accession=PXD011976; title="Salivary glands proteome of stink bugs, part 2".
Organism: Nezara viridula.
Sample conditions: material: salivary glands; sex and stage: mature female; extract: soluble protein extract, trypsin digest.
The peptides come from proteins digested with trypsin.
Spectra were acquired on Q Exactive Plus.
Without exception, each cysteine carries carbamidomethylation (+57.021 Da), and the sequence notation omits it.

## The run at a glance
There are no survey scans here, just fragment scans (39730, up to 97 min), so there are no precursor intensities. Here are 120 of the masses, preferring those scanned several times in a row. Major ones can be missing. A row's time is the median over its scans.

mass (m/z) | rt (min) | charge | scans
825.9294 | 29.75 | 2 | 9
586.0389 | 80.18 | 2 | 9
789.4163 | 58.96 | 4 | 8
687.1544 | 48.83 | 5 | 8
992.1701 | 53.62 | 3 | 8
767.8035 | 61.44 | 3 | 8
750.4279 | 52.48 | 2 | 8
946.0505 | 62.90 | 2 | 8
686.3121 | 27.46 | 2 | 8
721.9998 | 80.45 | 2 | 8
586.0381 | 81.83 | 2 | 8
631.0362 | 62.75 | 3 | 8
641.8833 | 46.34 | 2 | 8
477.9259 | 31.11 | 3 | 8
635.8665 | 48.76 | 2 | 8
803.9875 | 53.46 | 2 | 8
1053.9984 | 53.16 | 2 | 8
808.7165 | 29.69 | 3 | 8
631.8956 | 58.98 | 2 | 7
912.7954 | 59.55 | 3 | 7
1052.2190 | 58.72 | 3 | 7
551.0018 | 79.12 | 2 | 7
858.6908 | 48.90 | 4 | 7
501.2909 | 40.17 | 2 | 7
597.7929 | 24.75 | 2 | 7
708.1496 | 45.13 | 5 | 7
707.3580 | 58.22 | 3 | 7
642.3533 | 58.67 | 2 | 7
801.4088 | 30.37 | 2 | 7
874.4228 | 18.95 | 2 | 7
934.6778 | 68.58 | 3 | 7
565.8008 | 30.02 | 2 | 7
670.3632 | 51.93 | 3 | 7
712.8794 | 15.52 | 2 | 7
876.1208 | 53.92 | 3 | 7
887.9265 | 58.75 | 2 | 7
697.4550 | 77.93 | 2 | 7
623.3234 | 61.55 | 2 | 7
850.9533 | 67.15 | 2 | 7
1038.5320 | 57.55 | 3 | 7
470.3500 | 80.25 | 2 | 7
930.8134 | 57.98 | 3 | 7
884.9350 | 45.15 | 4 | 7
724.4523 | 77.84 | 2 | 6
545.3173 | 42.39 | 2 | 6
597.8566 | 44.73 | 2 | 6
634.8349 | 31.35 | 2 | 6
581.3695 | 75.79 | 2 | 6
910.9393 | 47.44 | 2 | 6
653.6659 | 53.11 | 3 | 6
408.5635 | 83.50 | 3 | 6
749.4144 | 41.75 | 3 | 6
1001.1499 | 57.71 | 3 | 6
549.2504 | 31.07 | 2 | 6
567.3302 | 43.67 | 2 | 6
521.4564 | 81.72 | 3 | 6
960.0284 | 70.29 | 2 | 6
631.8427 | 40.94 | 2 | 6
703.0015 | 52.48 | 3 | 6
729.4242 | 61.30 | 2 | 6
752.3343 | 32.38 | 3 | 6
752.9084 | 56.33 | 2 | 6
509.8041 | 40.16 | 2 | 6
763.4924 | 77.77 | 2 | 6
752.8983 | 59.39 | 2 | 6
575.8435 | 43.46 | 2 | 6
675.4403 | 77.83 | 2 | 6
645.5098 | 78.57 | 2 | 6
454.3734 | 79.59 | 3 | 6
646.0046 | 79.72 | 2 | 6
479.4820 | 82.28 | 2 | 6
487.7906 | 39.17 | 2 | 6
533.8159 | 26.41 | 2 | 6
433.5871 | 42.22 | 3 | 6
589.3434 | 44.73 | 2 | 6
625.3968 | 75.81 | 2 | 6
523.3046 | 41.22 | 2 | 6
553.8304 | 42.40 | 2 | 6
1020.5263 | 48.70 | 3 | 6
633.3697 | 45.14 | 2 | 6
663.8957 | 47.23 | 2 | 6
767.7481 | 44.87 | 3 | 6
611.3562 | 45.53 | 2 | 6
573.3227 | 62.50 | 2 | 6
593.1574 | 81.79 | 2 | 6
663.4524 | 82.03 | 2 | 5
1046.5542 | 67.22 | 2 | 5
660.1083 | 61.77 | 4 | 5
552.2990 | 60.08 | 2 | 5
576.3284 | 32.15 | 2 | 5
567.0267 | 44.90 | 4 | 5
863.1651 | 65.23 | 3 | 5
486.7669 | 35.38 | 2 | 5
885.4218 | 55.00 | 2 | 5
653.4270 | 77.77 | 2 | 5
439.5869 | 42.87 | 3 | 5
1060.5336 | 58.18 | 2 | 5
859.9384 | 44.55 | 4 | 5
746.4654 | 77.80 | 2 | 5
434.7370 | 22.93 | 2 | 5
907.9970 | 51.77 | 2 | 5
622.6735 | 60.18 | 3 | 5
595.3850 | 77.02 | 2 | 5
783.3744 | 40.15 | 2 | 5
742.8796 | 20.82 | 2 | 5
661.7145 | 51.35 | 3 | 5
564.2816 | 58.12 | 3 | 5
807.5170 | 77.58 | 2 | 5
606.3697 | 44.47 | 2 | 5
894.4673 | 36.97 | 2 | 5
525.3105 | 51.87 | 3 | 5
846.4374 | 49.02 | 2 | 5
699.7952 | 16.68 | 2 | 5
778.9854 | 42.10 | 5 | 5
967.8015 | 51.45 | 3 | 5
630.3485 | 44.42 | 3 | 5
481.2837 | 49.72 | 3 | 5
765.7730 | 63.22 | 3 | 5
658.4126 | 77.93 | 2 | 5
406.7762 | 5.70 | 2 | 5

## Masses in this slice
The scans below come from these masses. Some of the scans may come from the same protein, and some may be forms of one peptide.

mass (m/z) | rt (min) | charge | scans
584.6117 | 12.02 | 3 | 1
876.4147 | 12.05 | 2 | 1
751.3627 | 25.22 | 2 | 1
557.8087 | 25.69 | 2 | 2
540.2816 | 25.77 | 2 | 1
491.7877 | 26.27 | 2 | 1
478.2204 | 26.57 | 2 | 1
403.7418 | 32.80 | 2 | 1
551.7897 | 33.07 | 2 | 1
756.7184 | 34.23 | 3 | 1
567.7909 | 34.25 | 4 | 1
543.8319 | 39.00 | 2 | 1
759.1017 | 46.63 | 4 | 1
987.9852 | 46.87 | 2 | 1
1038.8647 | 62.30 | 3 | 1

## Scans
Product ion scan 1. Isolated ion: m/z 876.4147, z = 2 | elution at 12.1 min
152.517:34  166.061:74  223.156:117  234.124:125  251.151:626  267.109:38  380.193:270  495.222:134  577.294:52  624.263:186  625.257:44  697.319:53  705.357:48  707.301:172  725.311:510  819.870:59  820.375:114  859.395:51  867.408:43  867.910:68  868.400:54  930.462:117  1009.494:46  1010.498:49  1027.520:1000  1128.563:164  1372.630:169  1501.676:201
Top hit: LHEDETPPQQSQQSK (confidence 99%)
Ion assignments: 223.156 -> a_2 | 251.151 -> b_2 | 267.109 -> int HE | 380.193 -> b_3 | 495.222 -> b_4 | 577.294 -> y_5 | 624.263 -> b_5 | 697.319 -> a_6 | 705.357 -> y_6 | 707.301 -> b_6-H2O | 725.311 -> b_6 | 819.870 -> y_14++ | 820.375 -> y_14++ isotope | 867.408 -> p-H2O++ | 867.910 -> p-NH3++ | 930.462 -> y_8 | 1009.494 -> y_9-H2O | 1010.498 -> y_9-NH3 | 1027.520 -> y_9 | 1128.563 -> y_10 | 1372.630 -> y_12 | 1501.676 -> y_13

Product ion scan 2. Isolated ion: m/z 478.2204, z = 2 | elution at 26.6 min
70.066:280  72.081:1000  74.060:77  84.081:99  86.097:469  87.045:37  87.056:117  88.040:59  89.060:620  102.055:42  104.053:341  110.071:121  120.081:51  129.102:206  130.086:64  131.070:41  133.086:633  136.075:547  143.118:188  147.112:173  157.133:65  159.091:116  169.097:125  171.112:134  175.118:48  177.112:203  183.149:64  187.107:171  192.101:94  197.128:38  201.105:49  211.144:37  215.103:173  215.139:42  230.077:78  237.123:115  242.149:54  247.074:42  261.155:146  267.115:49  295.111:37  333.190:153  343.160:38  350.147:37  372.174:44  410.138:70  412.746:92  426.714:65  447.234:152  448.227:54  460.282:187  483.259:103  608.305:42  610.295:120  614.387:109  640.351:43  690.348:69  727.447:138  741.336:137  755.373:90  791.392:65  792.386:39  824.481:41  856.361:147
Top hit: VDMYWNK (confidence 99%)
Ion assignments: 72.081 -> V immonium | 84.081 -> K-NH3 immonium | 87.056 -> N immonium | 88.040 -> D immonium | 104.053 -> M immonium | 129.102 -> y_1-H2O | 130.086 -> y_1-NH3 | 136.075 -> Y immonium | 147.112 -> y_1 | 159.091 -> W immonium | 187.107 -> a_2 | 215.103 -> b_2 | 261.155 -> y_2 | 410.138 -> int DMY | 447.234 -> y_3 | 610.295 -> y_4 | 741.336 -> y_5 | 856.361 -> y_6

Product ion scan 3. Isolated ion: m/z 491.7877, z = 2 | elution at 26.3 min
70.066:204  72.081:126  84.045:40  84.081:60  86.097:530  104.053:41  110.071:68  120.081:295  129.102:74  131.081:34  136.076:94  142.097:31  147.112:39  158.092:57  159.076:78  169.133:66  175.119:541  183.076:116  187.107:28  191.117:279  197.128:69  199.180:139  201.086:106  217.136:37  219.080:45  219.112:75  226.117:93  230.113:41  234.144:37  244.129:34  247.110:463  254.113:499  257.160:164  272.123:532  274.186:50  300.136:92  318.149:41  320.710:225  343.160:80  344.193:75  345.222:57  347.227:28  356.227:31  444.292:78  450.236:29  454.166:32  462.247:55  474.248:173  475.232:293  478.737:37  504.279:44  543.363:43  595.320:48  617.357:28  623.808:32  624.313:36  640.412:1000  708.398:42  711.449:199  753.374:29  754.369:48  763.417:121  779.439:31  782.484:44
Top hit: [+42.0106]-ASAAPVVAVR (confidence 99%)
Ion assignments: 70.066 -> P immonium | 72.081 -> V immonium | 131.081 -> int SA-CO | 158.092 -> y_1-NH3 | 159.076 -> int SA | 169.133 -> int PV-CO | 175.119 -> y_1 | 183.076 -> b_2-H2O | 197.128 -> int PV | 201.086 -> b_2 | 230.113 -> int SAA | 244.129 -> a_3 | 254.113 -> b_3-H2O | 257.160 -> y_2-NH3 | 272.123 -> b_3 | 274.186 -> y_2 | 320.710 -> y_6++ | 343.160 -> b_4 | 345.222 -> y_3 | 356.227 -> y_7++ | 444.292 -> y_4 | 543.363 -> y_5 | 640.412 -> y_6 | 711.449 -> y_7 | 782.484 -> y_8

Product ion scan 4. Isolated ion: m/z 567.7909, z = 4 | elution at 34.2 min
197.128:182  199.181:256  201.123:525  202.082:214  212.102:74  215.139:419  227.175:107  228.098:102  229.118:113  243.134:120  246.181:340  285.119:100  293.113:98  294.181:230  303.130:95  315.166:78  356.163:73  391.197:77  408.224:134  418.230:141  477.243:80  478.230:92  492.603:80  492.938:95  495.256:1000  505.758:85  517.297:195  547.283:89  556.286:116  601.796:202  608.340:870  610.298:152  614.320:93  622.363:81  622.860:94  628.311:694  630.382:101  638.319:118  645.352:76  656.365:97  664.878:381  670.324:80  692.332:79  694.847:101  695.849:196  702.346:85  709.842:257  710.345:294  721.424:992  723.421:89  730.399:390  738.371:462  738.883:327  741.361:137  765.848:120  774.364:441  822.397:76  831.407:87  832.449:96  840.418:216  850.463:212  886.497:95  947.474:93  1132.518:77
Top hit: GSTGISIHHGPPNYELISNFK (confidence 90%)
Ion assignments: 199.181 -> int LI-CO | 201.123 -> int IS | 202.082 -> int SN | 212.102 -> int PN | 215.139 -> int EL-CO | 227.175 -> int LI | 228.098 -> b_3-H2O | 243.134 -> int EL | 285.119 -> b_4-H2O | 293.113 -> int YE | 294.181 -> y_2 | 303.130 -> b_4 | 315.166 -> int ISN | 391.197 -> y_3-NH3 | 408.224 -> y_3 | 477.243 -> y_4-H2O | 478.230 -> y_4-NH3 | 495.256 -> y_4 | 608.340 -> y_5 | 628.311 -> b_13++ | 709.842 -> b_14++ | 710.345 -> b_14++ isotope | 721.424 -> y_6 | 765.848 -> b_15-NH3++ | 774.364 -> b_15++ | 822.397 -> b_16-NH3++ | 832.449 -> y_7-H2O | 850.463 -> y_7 | 947.474 -> b_10

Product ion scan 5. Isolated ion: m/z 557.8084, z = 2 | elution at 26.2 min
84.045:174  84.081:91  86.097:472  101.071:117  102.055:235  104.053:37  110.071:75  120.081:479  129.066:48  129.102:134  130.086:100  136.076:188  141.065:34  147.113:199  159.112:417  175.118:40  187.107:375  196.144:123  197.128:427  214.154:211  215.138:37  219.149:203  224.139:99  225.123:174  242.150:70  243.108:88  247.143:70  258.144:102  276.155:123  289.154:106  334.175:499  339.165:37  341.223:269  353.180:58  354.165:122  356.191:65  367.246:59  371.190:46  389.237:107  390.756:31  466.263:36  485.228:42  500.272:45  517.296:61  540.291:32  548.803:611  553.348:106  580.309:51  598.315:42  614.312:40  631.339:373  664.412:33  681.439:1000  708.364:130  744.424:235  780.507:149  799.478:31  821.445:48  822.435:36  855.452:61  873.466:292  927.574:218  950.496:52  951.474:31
Top hit: QLEINQLEK (confidence 99%)
Ion assignments: 84.045 -> E-H2O immonium | 84.081 -> K-NH3 immonium | 86.097 -> L/I immonium | 101.071 -> a_1 | 102.055 -> E immonium | 129.102 -> y_1-H2O | 130.086 -> y_1-NH3 | 147.113 -> y_1 | 214.154 -> a_2 | 224.139 -> b_2-H2O | 225.123 -> b_2-NH3 | 242.150 -> b_2 | 243.108 -> int NQ | 258.144 -> y_2-H2O | 276.155 -> y_2 | 353.180 -> b_3-H2O | 354.165 -> b_3-NH3 | 356.191 -> int INQ | 371.190 -> b_3 | 389.237 -> y_3 | 466.263 -> b_4-H2O | 500.272 -> y_4-NH3 | 517.296 -> y_4 | 548.803 -> p-H2O++ | 580.309 -> b_5-H2O | 598.315 -> b_5 | 614.312 -> y_5-NH3 | 631.339 -> y_5 | 708.364 -> b_6-H2O | 744.424 -> y_6 | 821.445 -> b_7-H2O | 822.435 -> b_7-NH3 | 855.452 -> y_7-H2O | 873.466 -> y_7 | 950.496 -> b_8-H2O | 951.474 -> b_8-NH3

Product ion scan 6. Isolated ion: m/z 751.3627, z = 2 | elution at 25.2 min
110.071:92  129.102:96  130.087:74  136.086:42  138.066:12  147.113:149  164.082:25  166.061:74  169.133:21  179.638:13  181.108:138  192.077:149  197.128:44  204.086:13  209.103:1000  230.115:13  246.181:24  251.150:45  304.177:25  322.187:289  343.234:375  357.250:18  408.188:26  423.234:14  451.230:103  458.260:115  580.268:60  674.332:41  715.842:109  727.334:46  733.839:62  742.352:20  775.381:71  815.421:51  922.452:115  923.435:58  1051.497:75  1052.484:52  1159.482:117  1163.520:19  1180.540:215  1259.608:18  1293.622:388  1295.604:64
Top hit: AHLEEFTTDDPVK (confidence 99%)
Ion assignments: 110.071 -> H immonium | 129.102 -> y_1-H2O | 130.087 -> y_1-NH3 | 147.113 -> y_1 | 169.133 -> int PV-CO | 181.108 -> a_2 | 197.128 -> int PV | 209.103 -> b_2 | 246.181 -> y_2 | 251.150 -> int HL | 304.177 -> b_3-H2O | 322.187 -> b_3 | 343.234 -> y_3 | 423.234 -> a_4 | 451.230 -> b_4 | 458.260 -> y_4 | 580.268 -> b_5 | 674.332 -> y_6 | 715.842 -> y_12++ | 727.334 -> b_6 | 742.352 -> p-H2O++ | 775.381 -> y_7 | 922.452 -> y_8 | 1051.497 -> y_9 | 1159.482 -> b_10 | 1163.520 -> y_10-NH3 | 1180.540 -> y_10 | 1293.622 -> y_11

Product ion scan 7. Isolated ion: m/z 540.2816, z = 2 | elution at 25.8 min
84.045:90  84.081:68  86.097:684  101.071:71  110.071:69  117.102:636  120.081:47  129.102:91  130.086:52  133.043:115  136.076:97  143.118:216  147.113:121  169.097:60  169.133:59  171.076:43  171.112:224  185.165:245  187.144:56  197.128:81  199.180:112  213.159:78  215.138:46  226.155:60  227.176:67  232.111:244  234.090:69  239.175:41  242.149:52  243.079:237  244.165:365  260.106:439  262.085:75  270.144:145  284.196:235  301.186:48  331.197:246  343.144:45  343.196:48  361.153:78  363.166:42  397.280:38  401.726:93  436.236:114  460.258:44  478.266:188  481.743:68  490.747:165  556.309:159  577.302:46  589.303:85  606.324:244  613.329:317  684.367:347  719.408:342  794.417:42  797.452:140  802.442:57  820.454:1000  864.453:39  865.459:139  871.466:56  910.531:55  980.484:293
Top hit: VCTLQFSPK (confidence 99%)
Ion assignments: 84.045 -> Q-NH3 immonium | 84.081 -> K-NH3 immonium | 86.097 -> L/I immonium | 101.071 -> Q immonium | 120.081 -> F immonium | 129.102 -> y_1-H2O | 130.086 -> y_1-NH3 | 133.043 -> C(cam) immonium | 147.113 -> y_1 | 187.144 -> int TL-CO | 197.128 -> int TL-H2O | 215.138 -> int TL | 226.155 -> y_2-H2O | 232.111 -> a_2 | 234.090 -> int CT-CO | 242.149 -> int LQ | 244.165 -> y_2 | 260.106 -> b_2 | 262.085 -> int CT | 331.197 -> y_3 | 343.144 -> b_3-H2O | 343.196 -> int TLQ | 361.153 -> b_3 | 363.166 -> int QFS | 401.726 -> y_7-H2O++ | 460.258 -> y_4-H2O | 478.266 -> y_4 | 481.743 -> y_8-H2O++ | 490.747 -> y_8++ | 589.303 -> y_5-NH3 | 606.324 -> y_5 | 719.408 -> y_6 | 802.442 -> y_7-H2O | 820.454 -> y_7 | 980.484 -> y_8

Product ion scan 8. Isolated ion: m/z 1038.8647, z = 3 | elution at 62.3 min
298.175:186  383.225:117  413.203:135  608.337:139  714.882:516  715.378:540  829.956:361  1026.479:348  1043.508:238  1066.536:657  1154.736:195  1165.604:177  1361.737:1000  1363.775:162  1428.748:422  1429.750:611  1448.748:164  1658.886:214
Top hit: TQQEINSELPDISPLSPVVSLEESNIFK with an M+1 precursor (confidence 50%); TQQEIN[+0.9840]SELPDISPLSPVVSLEESNIFK (confidence 30%); TQ[+0.9840]QEINSELPDISPLSPVVSLEESNIFK (confidence 5%); TQQ[+0.9840]EINSELPDISPLSPVVSLEESNIFK (confidence 5%)
A deamidated peptide is hard to tell from a heavier isotope of the unmodified one.
Ion assignments (top candidate): 298.175 -> int ISP | 383.225 -> int SPVV | 413.203 -> int PDIS | 608.337 -> y_5 | 829.956 -> y_15++ | 1026.479 -> b_9-NH3 | 1043.508 -> b_9 | 1066.536 -> y_9 | 1165.604 -> y_10 | 1361.737 -> y_12 | 1448.748 -> y_13 | 1658.886 -> y_15

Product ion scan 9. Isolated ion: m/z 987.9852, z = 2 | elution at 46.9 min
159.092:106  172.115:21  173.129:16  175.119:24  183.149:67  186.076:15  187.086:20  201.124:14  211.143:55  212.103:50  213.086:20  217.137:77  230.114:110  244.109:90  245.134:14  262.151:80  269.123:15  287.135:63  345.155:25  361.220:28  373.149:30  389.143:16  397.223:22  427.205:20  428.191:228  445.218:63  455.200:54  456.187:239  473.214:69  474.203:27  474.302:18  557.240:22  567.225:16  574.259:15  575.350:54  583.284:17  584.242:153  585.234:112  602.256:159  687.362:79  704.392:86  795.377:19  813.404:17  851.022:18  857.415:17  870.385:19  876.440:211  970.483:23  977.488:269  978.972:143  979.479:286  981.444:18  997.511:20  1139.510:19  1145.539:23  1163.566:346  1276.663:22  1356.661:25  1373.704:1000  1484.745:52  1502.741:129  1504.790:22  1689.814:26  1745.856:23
Top hit: QTGWEPIWTGDETLVSR (confidence 99%)
Ion assignments: 159.092 -> W immonium | 175.119 -> y_1 | 183.149 -> int PI-CO | 211.143 -> int PI | 212.103 -> b_2-H2O | 213.086 -> b_2-NH3 | 230.114 -> b_2 | 244.109 -> int GW | 262.151 -> y_2 | 269.123 -> b_3-H2O | 287.135 -> b_3 | 345.155 -> int TGW | 361.220 -> y_3 | 373.149 -> int GWE | 397.223 -> int PIW | 445.218 -> a_4 | 455.200 -> b_4-H2O | 456.187 -> b_4-NH3 | 473.214 -> b_4 | 474.302 -> y_4 | 574.259 -> a_5 | 575.350 -> y_5 | 584.242 -> b_5-H2O | 585.234 -> b_5-NH3 | 602.256 -> b_5 | 687.362 -> y_12++ | 704.392 -> y_6 | 876.440 -> y_8 | 977.488 -> y_9 | 978.972 -> p-H2O++ | 979.479 -> p-H2O++ isotope | 981.444 -> b_8-NH3 | 1139.510 -> b_10-NH3 | 1163.566 -> y_10 | 1373.704 -> y_12 | 1484.745 -> y_13-H2O | 1502.741 -> y_13 | 1745.856 -> y_15

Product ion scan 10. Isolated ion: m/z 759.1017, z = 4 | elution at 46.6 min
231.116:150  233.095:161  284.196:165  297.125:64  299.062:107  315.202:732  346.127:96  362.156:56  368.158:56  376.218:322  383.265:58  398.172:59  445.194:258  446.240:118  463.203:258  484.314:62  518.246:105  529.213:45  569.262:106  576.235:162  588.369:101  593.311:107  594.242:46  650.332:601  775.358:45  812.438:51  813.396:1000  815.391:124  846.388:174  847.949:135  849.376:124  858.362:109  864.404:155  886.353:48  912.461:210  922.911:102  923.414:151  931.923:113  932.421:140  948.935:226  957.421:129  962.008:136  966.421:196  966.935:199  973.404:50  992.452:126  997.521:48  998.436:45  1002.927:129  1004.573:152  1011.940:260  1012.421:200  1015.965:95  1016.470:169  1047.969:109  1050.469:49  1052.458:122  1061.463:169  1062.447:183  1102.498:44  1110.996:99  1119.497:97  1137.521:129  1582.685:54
Top hit: EGPIHCVAWSPQSHEFCVVYGFMPAK (confidence 90%)
Ion assignments: 315.202 -> y_3 | 368.158 -> int YGF | 446.240 -> y_4 | 569.262 -> b_10++ | 593.311 -> y_5 | 650.332 -> y_6 | 775.358 -> b_7-H2O | 813.396 -> y_7 | 846.388 -> b_8-H2O | 849.376 -> b_15-H2O++ | 864.404 -> b_8 | 912.461 -> y_8 | 922.911 -> b_16-H2O++ | 923.414 -> b_16-NH3++ | 931.923 -> b_16++ | 932.421 -> b_16++ isotope | 948.935 -> y_16++ | 992.452 -> y_17++ | 1002.927 -> b_17-H2O++ | 1011.940 -> b_17++ | 1050.469 -> b_9 | 1052.458 -> b_18-H2O++ | 1061.463 -> b_18++ | 1102.498 -> b_19-NH3++ | 1110.996 -> b_19++ | 1119.497 -> b_10-H2O | 1137.521 -> b_10

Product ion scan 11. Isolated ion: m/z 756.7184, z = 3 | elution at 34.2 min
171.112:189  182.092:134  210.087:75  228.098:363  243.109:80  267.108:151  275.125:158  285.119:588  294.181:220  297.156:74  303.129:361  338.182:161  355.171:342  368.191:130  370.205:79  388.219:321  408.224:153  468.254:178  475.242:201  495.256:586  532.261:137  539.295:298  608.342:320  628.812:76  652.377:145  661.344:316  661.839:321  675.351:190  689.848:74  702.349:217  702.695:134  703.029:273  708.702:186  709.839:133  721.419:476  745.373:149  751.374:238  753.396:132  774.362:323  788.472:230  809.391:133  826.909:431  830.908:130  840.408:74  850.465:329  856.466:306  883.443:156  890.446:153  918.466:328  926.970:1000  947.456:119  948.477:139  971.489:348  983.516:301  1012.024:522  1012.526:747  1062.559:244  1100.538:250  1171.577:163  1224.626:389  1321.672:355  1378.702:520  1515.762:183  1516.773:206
Same neutral mass as scan 4, at another charge and at about the same time. Recurring here: that scan's b_14++, b_15++, y_2, y_3, y_4, y_5, y_6 and y_7.
Top hit: GSTGISIHHGPPNYELISNFK (confidence 99%)
Ion assignments: 171.112 -> int GI | 228.098 -> b_3-H2O | 275.125 -> int HH | 285.119 -> b_4-H2O | 294.181 -> y_2 | 303.129 -> b_4 | 338.182 -> int SIH | 368.191 -> b_8-H2O++ | 408.224 -> y_3 | 475.242 -> int SIHH | 495.256 -> y_4 | 608.342 -> y_5 | 661.344 -> y_11++ | 689.848 -> y_12++ | 708.702 -> y_19+++ | 709.839 -> b_14++ | 721.419 -> y_6 | 753.396 -> b_8 | 774.362 -> b_15++ | 826.909 -> y_14++ | 830.908 -> b_16++ | 850.465 -> y_7 | 883.443 -> y_15++ | 890.446 -> b_9 | 918.466 -> y_16-NH3++ | 926.970 -> y_16++ | 947.456 -> b_10 | 983.516 -> y_17++ | 1012.024 -> y_18++ | 1012.526 -> y_18++ isotope | 1062.559 -> y_19++ | 1224.626 -> y_10 | 1321.672 -> y_11 | 1378.702 -> y_12 | 1515.762 -> y_13 | 1516.773 -> y_13 isotope

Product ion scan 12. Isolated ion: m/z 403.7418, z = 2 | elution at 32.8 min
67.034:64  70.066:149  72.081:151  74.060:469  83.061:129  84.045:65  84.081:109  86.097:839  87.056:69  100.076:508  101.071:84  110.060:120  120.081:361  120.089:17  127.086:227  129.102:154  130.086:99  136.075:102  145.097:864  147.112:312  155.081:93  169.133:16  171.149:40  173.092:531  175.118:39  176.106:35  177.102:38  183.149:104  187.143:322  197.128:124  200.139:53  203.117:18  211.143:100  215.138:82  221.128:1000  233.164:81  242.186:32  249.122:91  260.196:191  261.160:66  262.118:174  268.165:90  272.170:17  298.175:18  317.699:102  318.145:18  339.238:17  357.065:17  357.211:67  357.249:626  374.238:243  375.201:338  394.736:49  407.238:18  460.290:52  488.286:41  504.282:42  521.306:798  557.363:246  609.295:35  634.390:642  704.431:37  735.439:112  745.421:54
Top hit: ATLFNLK (confidence 65%); ATLFNIK (confidence 35%)
The sequence fits with Ile and with Leu.
Ion assignments (top candidate): 74.060 -> T immonium | 84.081 -> K-NH3 immonium | 86.097 -> L/I immonium | 87.056 -> N immonium | 120.081 -> F immonium | 129.102 -> y_1-H2O | 130.086 -> y_1-NH3 | 145.097 -> a_2 | 147.112 -> y_1 | 155.081 -> b_2-H2O | 173.092 -> b_2 | 187.143 -> int TL-CO | 197.128 -> int TL-H2O | 215.138 -> int TL | 242.186 -> y_2-H2O | 260.196 -> y_2 | 261.160 -> y_4++ | 262.118 -> int FN | 268.165 -> b_3-H2O | 317.699 -> y_5++ | 357.211 -> y_3-NH3 | 374.238 -> y_3 | 375.201 -> int LFN | 394.736 -> p-H2O++ | 488.286 -> int LFNL | 504.282 -> y_4-NH3 | 521.306 -> y_4 | 634.390 -> y_5 | 735.439 -> y_6

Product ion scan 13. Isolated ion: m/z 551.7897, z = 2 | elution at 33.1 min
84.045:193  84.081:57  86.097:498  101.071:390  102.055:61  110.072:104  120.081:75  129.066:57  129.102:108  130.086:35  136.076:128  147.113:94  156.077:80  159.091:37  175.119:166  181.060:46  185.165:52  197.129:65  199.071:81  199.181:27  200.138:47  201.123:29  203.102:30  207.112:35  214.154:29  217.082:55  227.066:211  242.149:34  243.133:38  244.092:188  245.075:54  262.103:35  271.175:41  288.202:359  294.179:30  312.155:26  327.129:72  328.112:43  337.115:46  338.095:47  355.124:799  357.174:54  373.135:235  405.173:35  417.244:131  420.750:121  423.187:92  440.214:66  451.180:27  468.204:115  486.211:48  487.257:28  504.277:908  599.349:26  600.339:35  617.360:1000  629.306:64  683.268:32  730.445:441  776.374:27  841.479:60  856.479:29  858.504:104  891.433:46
Top hit: EDQLLSELR (confidence 99%)
Ion assignments: 84.045 -> E-H2O immonium | 86.097 -> L/I immonium | 101.071 -> Q immonium | 102.055 -> a_1 | 175.119 -> y_1 | 201.123 -> int LS | 214.154 -> int QL-CO | 217.082 -> a_2 | 227.066 -> b_2-H2O | 242.149 -> int QL | 243.133 -> int EL | 244.092 -> int DQ | 245.075 -> b_2 | 271.175 -> y_2-NH3 | 288.202 -> y_2 | 355.124 -> b_3-H2O | 357.174 -> int DQL | 373.135 -> b_3 | 417.244 -> y_3 | 420.750 -> y_7-H2O++ | 468.204 -> b_4-H2O | 504.277 -> y_4 | 599.349 -> y_5-H2O | 600.339 -> y_5-NH3 | 617.360 -> y_5 | 730.445 -> y_6 | 841.479 -> y_7-NH3 | 858.504 -> y_7

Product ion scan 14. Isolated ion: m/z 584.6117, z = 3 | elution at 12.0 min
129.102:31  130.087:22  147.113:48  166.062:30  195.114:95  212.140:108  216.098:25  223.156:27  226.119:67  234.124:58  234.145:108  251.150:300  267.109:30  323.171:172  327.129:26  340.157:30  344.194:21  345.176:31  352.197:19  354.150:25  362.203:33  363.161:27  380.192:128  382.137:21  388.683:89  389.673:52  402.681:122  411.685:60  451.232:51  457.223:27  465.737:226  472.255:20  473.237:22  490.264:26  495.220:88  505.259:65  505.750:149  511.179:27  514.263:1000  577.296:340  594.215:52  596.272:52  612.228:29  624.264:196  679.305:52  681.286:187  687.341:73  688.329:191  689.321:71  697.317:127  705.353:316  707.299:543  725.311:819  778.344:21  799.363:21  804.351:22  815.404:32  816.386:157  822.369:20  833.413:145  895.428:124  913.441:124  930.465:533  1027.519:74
Same neutral mass as scan 1, in a different charge state and at about the same time. The peaks in common include that scan's b_3, b_4, b_5, b_6, y_5, y_6, y_8 and y_9.
Top hit: LHEDETPPQQSQQSK (confidence 99%)
Ion assignments: 129.102 -> y_1-H2O | 130.087 -> y_1-NH3 | 147.113 -> y_1 | 195.114 -> int PP | 216.098 -> int QS | 223.156 -> a_2 | 226.119 -> int PQ | 234.145 -> y_2 | 251.150 -> b_2 | 267.109 -> int HE | 323.171 -> int PPQ | 344.194 -> y_3-H2O | 345.176 -> y_3-NH3 | 352.197 -> a_3 | 354.150 -> b_6-H2O++ | 362.203 -> y_3 | 363.161 -> b_6++ | 380.192 -> b_3 | 382.137 -> int HED | 402.681 -> b_7-H2O++ | 411.685 -> b_7++ | 451.232 -> int PPQQ | 457.223 -> y_8-NH3++ | 465.737 -> y_8++ | 472.255 -> y_4-H2O | 473.237 -> y_4-NH3 | 490.264 -> y_4 | 495.220 -> b_4 | 505.259 -> y_9-H2O++ | 505.750 -> y_9-NH3++ | 511.179 -> int HEDE | 514.263 -> y_9++ | 577.296 -> y_5 | 596.272 -> a_5 | 624.264 -> b_5 | 687.341 -> y_6-H2O | 688.329 -> y_6-NH3 | 697.317 -> a_6 | 705.353 -> y_6 | 707.299 -> b_6-H2O | 725.311 -> b_6 | 804.351 -> b_7-H2O | 815.404 -> y_7-H2O | 816.386 -> y_7-NH3 | 822.369 -> b_7 | 833.413 -> y_7 | 913.441 -> y_8-NH3 | 930.465 -> y_8 | 1027.519 -> y_9

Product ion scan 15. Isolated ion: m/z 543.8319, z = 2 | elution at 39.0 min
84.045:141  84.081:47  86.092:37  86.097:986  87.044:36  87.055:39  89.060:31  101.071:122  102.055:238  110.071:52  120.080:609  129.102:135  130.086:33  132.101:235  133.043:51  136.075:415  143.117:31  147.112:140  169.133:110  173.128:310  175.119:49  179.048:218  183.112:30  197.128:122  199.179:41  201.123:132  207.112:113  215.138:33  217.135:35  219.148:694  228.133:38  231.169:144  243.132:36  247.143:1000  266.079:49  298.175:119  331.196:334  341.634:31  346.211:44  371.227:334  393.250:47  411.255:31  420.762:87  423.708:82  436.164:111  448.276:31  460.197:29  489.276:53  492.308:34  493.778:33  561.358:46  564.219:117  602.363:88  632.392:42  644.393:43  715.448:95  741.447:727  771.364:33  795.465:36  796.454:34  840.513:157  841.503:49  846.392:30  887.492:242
Top hit: FVVPVTLPSK (confidence 99%)
Ion assignments: 84.081 -> K-NH3 immonium | 86.097 -> L/I immonium | 120.080 -> F immonium | 129.102 -> y_1-H2O | 130.086 -> y_1-NH3 | 147.112 -> y_1 | 169.133 -> int VP-CO | 197.128 -> int VP | 215.138 -> int TL | 219.148 -> a_2 | 247.143 -> b_2 | 298.175 -> int PVT | 331.196 -> y_3 | 346.211 -> b_3 | 371.227 -> y_7++ | 411.255 -> int PVTL | 420.762 -> y_8++ | 644.393 -> y_6 | 741.447 -> y_7 | 840.513 -> y_8
Apparently also in the isolation window: SLGDLLTNVR [z=2] - 175.119 -> y_1 | 201.123 -> b_2 | 489.276 -> y_4 | 602.363 -> y_5 | 715.448 -> y_6 | 887.492 -> y_8

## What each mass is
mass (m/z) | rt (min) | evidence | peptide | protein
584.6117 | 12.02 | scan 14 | LHEDETPPQQSQQSK | Eukaryotic translation initiation factor 2A (A0A9P0MQE8)
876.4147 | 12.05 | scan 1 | LHEDETPPQQSQQSK | Eukaryotic translation initiation factor 2A (A0A9P0MQE8)
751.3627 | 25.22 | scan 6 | AHLEEFTTDDPVK | Eukaryotic translation initiation factor 2A (A0A9P0MQE8)
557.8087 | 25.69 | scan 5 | QLEINQLEK | Eukaryotic translation initiation factor 2A (A0A9P0MQE8)
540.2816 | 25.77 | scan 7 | VCTLQFSPK | Eukaryotic translation initiation factor 2A (A0A9P0MQE8)
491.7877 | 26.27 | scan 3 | [+42.0106]-ASAAPVVAVR | Eukaryotic translation initiation factor 2A (A0A9P0MQE8)
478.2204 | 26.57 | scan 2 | VDMYWNK | Eukaryotic translation initiation factor 2A (A0A9P0MQE8)
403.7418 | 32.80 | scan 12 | ATLFNLK (I or L uncertain) | Eukaryotic translation initiation factor 2A (A0A9P0MQE8)
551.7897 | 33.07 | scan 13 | EDQLLSELR | Eukaryotic translation initiation factor 2A (A0A9P0MQE8)
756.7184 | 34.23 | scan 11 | GSTGISIHHGPPNYELISNFK | Eukaryotic translation initiation factor 2A (A0A9P0MQE8)
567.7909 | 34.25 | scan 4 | GSTGISIHHGPPNYELISNFK | Eukaryotic translation initiation factor 2A (A0A9P0MQE8)
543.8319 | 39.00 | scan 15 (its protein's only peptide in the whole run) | FVVPVTLPSK | 39S ribosomal protein L37, mitochondrial (A0A9P0H648) (rests on one peptide)
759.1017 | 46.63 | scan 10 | EGPIHCVAWSPQSHEFCVVYGFMPAK | Eukaryotic translation initiation factor 2A (A0A9P0MQE8)
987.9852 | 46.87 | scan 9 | QTGWEPIWTGDETLVSR | Eukaryotic translation initiation factor 2A (A0A9P0MQE8)
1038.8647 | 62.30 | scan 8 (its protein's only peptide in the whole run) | TQQEINSELPDISPLSPVVSLEESNIFK with an M+1 precursor (uncertain) | 39S ribosomal protein L37, mitochondrial (A0A9P0H648) (rests on one peptide)

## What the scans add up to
- Scans 1, 2, 3, 4, 5, 6, 7, 9, 10, 11, 12, 13 and 14: 11 peptides of Eukaryotic translation initiation factor 2A (NEZAVI_LOCUS12015, A0A9P0MQE8). These scans cover residues 2-32, 78-86, 128-144, 221-227, 270-302, 457-471, 510-522, 548-556 and 560-568 of its 572 residues.
- Scans 8 and 15: 2 peptides of 39S ribosomal protein L37, mitochondrial (NEZAVI_LOCUS6278, A0A9P0H648). These scans cover residues 206-215 and 239-266 of its 408 residues.